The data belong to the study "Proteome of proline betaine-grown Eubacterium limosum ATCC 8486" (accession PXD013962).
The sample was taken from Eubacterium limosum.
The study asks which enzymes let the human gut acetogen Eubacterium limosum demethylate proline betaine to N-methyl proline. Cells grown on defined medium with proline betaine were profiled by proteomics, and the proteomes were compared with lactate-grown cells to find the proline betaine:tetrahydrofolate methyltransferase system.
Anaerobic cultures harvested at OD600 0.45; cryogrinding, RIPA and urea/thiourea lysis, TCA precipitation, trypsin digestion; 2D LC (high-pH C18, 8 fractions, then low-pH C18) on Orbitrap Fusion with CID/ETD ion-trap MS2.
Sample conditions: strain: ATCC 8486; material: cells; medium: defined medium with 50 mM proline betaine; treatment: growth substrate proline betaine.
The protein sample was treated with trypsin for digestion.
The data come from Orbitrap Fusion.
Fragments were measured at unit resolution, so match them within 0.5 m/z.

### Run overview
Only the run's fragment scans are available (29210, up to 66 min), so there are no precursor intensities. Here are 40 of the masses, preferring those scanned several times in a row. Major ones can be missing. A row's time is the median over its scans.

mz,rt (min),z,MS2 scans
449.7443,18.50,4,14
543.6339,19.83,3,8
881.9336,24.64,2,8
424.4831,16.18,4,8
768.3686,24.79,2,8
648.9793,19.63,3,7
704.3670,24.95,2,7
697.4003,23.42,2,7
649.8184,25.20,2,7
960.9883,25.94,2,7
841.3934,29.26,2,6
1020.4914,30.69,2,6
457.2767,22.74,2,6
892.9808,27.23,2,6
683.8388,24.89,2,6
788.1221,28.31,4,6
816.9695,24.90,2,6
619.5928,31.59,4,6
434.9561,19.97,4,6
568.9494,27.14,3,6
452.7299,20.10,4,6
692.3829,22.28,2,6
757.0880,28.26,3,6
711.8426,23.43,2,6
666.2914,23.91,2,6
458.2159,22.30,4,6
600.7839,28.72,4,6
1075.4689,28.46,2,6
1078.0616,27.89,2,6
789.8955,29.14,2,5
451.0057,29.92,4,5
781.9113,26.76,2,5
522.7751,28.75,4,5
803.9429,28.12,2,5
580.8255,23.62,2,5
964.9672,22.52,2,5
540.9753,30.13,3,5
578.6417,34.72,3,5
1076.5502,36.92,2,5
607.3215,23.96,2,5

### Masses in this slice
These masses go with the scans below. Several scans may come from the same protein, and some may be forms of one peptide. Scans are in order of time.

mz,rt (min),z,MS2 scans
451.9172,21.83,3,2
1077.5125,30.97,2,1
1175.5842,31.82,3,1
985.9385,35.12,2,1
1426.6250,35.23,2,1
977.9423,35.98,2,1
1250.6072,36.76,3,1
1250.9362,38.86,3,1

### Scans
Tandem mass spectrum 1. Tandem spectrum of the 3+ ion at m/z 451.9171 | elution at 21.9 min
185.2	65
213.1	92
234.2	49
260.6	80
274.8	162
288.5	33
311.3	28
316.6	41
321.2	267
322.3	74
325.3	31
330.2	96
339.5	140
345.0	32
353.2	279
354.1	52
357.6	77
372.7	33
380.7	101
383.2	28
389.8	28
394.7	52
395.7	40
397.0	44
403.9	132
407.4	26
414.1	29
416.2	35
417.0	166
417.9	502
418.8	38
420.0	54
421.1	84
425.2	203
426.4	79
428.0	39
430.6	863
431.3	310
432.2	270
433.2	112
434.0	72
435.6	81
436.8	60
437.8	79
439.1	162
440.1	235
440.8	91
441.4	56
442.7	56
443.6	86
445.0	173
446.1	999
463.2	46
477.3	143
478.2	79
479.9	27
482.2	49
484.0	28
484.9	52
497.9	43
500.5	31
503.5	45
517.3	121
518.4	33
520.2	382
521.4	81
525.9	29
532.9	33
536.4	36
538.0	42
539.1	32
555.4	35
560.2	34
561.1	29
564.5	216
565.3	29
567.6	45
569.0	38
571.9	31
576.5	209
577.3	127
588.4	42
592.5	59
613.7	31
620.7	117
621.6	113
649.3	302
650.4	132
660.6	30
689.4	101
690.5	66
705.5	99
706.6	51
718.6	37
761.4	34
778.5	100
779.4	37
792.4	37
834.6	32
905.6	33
Possible sequences:
  IIHLVEEAQSSK (secure)
Marked peaks: 234.2 is y2, 321.2 is y3, 353.2 is b6++, 380.7 is y7-H2O++, 417.9 is b7++, 439.1 is y8++, 446.1 is precursor-H2O+++, 477.3 is b4, 517.3 is b9++, 520.2 is y5, 521.4 is y5 13C, 564.5 is y10++, 576.5 is b5, 620.7 is y11++, 649.3 is y6, 650.4 is y6 13C, 705.5 is b6, 706.6 is b6 13C, 778.5 is y7, 779.4 is y7 13C, 905.6 is b8

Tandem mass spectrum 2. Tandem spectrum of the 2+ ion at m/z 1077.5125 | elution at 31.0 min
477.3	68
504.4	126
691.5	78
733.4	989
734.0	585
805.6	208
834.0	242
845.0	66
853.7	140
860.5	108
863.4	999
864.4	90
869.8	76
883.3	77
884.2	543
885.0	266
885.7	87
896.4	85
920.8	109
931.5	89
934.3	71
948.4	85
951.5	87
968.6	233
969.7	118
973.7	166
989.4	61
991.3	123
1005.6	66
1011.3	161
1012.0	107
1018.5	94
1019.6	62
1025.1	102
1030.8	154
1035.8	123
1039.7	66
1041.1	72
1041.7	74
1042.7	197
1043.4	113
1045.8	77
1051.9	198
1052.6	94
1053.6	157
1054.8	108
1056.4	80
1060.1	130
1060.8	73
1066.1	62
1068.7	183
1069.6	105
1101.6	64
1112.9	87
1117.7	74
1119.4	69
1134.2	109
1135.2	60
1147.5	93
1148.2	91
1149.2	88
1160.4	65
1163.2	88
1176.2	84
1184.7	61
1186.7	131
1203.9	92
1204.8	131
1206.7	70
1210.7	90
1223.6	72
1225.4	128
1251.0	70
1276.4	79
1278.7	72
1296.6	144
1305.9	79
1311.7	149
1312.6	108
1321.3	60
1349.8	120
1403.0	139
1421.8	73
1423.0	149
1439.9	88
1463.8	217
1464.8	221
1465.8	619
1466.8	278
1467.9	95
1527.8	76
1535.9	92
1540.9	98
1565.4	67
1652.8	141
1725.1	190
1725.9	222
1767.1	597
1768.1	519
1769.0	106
Possible sequences:
  GSGIDPSTQTELYNTLSDAGK (secure)
Marked peaks: 477.3 is y5, 691.5 is y7, 805.6 is y8, 863.4 is y16++, 920.8 is y17++, 951.5 is y9-NH3, 968.6 is y9, 969.7 is y9 13C, 1005.6 is y19++, 1068.7 is precursor-H2O++, 1186.7 is b12, 1210.7 is y11, 1311.7 is y12, 1312.6 is y12 13C, 1349.8 is b13, 1421.8 is y13-H2O, 1439.9 is y13, 1463.8 is b14, 1464.8 is b14 13C, 1540.9 is y14, 1725.1 is y16, 1725.9 is y16 13C

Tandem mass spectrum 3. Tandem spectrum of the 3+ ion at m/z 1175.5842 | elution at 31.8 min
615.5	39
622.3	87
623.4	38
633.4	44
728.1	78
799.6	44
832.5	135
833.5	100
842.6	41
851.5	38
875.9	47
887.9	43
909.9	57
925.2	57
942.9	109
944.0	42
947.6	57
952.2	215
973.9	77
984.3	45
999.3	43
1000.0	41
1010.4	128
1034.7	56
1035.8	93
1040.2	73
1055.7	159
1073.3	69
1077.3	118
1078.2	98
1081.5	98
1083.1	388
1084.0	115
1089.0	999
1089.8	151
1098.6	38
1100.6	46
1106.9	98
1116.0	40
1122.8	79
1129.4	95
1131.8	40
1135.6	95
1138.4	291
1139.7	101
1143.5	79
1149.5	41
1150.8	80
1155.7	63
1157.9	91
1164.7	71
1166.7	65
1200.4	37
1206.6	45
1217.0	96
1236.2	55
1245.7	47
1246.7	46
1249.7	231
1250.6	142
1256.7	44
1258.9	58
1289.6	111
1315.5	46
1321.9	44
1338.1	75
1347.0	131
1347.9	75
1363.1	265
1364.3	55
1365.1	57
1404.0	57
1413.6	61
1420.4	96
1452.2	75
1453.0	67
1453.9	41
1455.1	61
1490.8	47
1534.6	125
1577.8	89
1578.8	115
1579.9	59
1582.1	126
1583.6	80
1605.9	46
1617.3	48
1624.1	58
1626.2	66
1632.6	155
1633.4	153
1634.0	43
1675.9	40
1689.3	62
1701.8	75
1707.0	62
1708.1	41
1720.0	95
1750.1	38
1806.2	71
Possible sequences:
  FIPVNDLPSAHTDVTVVNNQIN[Deamidated]TSDPIMESQK (uncertain)
  FIPVNDLPSAHTDVTVVNN[Deamidated]QINTSDPIMESQK (outside chance)
  FIPVNDLPSAHTDVTVVN[Deamidated]NQINTSDPIMESQK (outside chance)
Marked peaks (first sequence): 622.3 is y5, 623.4 is y5 13C, 799.6 is b7, 832.5 is y7, 947.6 is y8, 1010.4 is y18++, 1081.5 is b20++, 1083.1 is y30-H2O+++, 1089.0 is y30+++, 1129.4 is b21-H2O++, 1135.6 is y10, 1138.4 is b21++, 1236.2 is y22++, 1289.6 is b24++, 1347.0 is b25++, 1420.4 is y26++, 1452.2 is b27++, 1534.6 is y28++, 1605.9 is y14, 1632.6 is y30++, 1701.8 is y15-H2O, 1707.0 is b16, 1708.1 is b16 13C, 1720.0 is y15

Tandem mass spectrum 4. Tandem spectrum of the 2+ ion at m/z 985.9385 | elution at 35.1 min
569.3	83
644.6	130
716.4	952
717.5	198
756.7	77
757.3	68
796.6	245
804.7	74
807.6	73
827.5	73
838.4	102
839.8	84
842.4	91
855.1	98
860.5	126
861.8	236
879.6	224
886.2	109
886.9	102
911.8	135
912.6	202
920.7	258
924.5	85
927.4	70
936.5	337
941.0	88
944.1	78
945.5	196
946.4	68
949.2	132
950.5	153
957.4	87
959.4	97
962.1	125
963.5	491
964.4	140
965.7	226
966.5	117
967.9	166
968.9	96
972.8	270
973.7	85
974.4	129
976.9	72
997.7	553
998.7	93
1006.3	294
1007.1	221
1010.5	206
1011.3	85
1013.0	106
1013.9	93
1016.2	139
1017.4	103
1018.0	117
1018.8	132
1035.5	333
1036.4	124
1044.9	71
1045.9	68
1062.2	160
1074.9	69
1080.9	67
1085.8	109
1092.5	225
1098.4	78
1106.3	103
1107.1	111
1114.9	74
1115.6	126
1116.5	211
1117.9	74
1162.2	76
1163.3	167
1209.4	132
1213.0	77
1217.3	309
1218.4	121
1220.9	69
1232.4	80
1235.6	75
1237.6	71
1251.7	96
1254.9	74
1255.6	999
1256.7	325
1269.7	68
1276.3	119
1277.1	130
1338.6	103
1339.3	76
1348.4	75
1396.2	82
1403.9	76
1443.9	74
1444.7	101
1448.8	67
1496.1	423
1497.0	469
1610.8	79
Possible sequences:
  M[Oxidation]LC[Carbamidomethyl]DALDEAGYPASVITE (probable)
Marked peaks: 716.4 is y7, 717.5 is y7 13C, 879.6 is y8, 936.5 is y9, 964.4 is b8, 976.9 is precursor-H2O++, 1035.5 is b9, 1036.4 is b9 13C, 1092.5 is b10, 1237.6 is b11-H2O, 1251.7 is y12, 1255.6 is b11, 1256.7 is b11 13C

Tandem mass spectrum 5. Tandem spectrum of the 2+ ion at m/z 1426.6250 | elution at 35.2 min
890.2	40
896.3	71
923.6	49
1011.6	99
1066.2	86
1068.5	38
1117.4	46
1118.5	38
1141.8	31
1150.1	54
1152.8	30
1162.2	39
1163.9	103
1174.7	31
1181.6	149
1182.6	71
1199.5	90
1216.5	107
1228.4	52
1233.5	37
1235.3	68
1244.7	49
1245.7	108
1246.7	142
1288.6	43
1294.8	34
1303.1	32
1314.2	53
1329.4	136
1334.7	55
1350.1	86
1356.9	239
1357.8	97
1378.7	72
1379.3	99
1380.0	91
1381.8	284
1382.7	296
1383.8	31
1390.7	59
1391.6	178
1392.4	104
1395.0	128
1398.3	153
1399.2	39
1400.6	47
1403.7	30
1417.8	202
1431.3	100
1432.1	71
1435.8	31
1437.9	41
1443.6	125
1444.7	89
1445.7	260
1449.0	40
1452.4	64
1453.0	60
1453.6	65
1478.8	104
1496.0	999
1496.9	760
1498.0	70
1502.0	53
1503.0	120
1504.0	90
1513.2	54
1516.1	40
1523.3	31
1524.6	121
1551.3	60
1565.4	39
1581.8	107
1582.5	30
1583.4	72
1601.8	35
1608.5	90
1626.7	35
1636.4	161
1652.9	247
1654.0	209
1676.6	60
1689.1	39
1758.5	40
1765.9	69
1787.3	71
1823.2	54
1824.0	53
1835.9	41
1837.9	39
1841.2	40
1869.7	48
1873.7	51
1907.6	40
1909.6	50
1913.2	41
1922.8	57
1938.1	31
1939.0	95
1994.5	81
Possible sequences: unknown

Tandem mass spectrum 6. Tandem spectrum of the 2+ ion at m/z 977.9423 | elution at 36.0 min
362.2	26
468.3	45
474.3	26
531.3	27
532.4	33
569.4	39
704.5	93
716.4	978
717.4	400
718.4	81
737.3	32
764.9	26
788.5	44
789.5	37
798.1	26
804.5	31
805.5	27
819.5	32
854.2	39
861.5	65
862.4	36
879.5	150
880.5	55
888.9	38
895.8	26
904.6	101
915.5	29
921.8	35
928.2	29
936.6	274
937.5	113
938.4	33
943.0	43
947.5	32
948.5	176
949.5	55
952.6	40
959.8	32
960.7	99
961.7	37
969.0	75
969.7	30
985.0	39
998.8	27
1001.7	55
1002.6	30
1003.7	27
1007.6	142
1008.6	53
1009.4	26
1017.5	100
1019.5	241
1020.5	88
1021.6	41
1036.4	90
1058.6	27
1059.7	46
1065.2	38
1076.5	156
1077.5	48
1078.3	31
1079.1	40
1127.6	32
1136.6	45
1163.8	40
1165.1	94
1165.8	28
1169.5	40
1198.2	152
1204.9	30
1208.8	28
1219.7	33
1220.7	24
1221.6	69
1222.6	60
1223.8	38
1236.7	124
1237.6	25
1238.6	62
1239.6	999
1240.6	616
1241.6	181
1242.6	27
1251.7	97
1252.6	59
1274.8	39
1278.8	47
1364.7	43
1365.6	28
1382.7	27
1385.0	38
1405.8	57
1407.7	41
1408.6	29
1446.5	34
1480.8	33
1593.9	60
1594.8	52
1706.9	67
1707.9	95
Against scan 4, the neutral mass is about 15.99 Da lighter. Recurring here: that scan's y7, y8, y9 and y12. Moved by the same mass: that scan's b8 to 948.5, b9 to 1019.5, b10 to 1076.5, b11 to 1239.6.
Possible sequences:
  MLC[Carbamidomethyl]DALDEAGYPASVITE (secure)
Marked peaks: 362.2 is y3, 704.5 is b6, 716.4 is y7, 717.4 is y7 13C, 819.5 is b7, 879.5 is y8, 880.5 is y8 13C, 936.6 is y9, 937.5 is y9 13C, 948.5 is b8, 949.5 is b8 13C, 1007.6 is y10, 1008.6 is y10 13C, 1019.5 is b9, 1020.5 is b9 13C, 1076.5 is b10, 1077.5 is b10 13C, 1136.6 is y11, 1221.6 is b11-H2O, 1222.6 is b11-H2O 13C, 1239.6 is b11, 1240.6 is b11 13C, 1251.7 is y12, 1252.6 is y12 13C, 1364.7 is y13, 1365.6 is y13 13C, 1407.7 is b13, 1408.6 is b13 13C, 1593.9 is b15, 1594.8 is b15 13C, 1706.9 is b16

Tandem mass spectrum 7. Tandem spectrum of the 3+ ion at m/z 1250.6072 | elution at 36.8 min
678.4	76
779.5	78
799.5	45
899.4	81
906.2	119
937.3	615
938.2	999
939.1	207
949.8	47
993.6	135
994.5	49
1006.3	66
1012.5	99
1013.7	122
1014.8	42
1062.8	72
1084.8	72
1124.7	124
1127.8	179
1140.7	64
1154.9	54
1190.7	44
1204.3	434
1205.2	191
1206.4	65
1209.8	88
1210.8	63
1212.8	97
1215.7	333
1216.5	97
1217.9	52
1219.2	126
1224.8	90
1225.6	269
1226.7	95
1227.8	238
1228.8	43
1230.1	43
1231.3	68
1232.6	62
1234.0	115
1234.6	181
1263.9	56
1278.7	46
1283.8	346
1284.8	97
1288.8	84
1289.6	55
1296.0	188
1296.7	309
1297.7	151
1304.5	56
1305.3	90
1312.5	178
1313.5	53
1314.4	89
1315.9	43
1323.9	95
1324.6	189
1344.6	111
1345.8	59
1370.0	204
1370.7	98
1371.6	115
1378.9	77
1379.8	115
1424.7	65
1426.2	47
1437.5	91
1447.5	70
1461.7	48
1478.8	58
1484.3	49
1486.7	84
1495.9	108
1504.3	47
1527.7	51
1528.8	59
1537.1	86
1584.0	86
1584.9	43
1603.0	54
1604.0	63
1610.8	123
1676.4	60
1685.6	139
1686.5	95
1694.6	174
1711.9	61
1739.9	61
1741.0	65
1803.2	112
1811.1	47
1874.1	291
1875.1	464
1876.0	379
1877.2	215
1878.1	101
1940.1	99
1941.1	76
Possible sequences:
  RVEDTLNAIDGVSNVQVSLEDAQATMDVTDTVTDK (secure)
Marked peaks: 678.4 is y6, 779.5 is y7, 899.4 is b8, 906.2 is b17++, 949.8 is b18++, 993.6 is y9, 994.5 is y9 13C, 1006.3 is b19++, 1124.7 is y10, 1127.8 is b10, 1190.7 is y22++, 1225.6 is y11, 1226.7 is y11 13C, 1227.8 is b23++, 1278.7 is y12-H2O, 1283.8 is b12 or y24++, 1296.7 is y12, 1297.7 is y12 13C, 1312.5 is y25++, 1370.0 is y26++, 1424.7 is y13, 1478.8 is y14-NH3, 1486.7 is b28++, 1495.9 is y14, 1537.1 is b29++, 1584.0 is b15, 1584.9 is b15 13C, 1610.8 is y15, 1685.6 is b32-H2O++, 1694.6 is b32++, 1711.9 is b16, 1739.9 is y16, 1741.0 is y16 13C, 1811.1 is b17, 1940.1 is y18, 1941.1 is y18 13C

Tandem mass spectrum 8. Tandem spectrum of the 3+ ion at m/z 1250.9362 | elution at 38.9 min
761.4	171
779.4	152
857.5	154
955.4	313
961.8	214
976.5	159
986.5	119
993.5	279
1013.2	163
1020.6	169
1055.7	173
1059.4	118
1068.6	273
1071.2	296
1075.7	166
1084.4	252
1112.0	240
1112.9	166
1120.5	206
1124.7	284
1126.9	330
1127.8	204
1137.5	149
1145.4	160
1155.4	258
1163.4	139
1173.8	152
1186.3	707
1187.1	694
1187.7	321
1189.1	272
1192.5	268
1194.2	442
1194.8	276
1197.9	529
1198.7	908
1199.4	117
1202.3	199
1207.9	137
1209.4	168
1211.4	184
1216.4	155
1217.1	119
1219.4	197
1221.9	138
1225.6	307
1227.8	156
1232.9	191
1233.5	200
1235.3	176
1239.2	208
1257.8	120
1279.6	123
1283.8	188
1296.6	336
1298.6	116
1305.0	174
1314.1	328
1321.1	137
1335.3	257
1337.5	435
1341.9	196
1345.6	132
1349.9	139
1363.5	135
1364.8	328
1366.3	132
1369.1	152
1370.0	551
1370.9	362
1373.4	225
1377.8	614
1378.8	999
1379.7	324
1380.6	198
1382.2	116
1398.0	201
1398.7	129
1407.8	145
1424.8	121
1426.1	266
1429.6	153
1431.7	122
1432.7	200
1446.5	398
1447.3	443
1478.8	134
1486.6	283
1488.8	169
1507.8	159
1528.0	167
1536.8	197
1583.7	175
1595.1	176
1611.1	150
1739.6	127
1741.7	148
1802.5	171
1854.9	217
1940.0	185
Possible sequences:
  RVEDTLNAIDGVSNVQVSLEDAQATMDVTDTVTDK as its M+1 isotope (outside chance)
  RVEDTLNAIDGVSN[Deamidated]VQVSLEDAQATMDVTDTVTDK (outside chance)
  RVEDTLNAIDGVSNVQ[Deamidated]VSLEDAQATMDVTDTVTDK (outside chance)
  RVEDTLN[Deamidated]AIDGVSNVQVSLEDAQATMDVTDTVTDK (outside chance)
Marked peaks (first sequence): 761.4 is y7-H2O, 779.4 is y7, 976.5 is y9-NH3, 993.5 is y9, 1124.7 is y10 or y21-H2O++, 1225.6 is y11, 1227.8 is b23++, 1279.6 is y12-NH3, 1283.8 is y24++ or b12, 1296.6 is y12, 1314.1 is b25++, 1370.0 is y26++, 1424.8 is y13, 1486.6 is b28++, 1536.8 is b29++, 1583.7 is b15, 1802.5 is b34++, 1940.0 is y18

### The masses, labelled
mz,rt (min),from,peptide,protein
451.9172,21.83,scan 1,IIHLVEEAQSSK,Copper-exporting P-type ATPase (A0ABT5UM52)
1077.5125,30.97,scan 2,GSGIDPSTQTELYNTLSDAGK,Copper-exporting P-type ATPase (A0ABT5UM52)
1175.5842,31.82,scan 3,FIPVNDLPSAHTDVTVVNNQIN[Deamidated]TSDPIMESQK (uncertain),Copper-exporting P-type ATPase (A0ABT5UM52)
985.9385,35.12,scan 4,M[Oxidation]LC[Carbamidomethyl]DALDEAGYPASVITE,Copper-exporting P-type ATPase (A0ABT5UM52)
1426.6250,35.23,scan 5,unknown,-
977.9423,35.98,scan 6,MLC[Carbamidomethyl]DALDEAGYPASVITE,Copper-exporting P-type ATPase (A0ABT5UM52)
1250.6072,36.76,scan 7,RVEDTLNAIDGVSNVQVSLEDAQATMDVTDTVTDK,Copper-exporting P-type ATPase (A0ABT5UM52)
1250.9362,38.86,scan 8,RVEDTLNAIDGVSNVQVSLEDAQATMDVTDTVTDK as its M+1 isotope (modification uncertain),Copper-exporting P-type ATPase (A0ABT5UM52)

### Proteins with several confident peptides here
- Scans 1, 2, 3, 4, 6, 7 and 8: 5 peptides of Copper-exporting P-type ATPase (PTZ04_07000, A0ABT5UM52). These scans cover residues 340-351, 535-555, 759-790 and 812-864 of its 864 residues.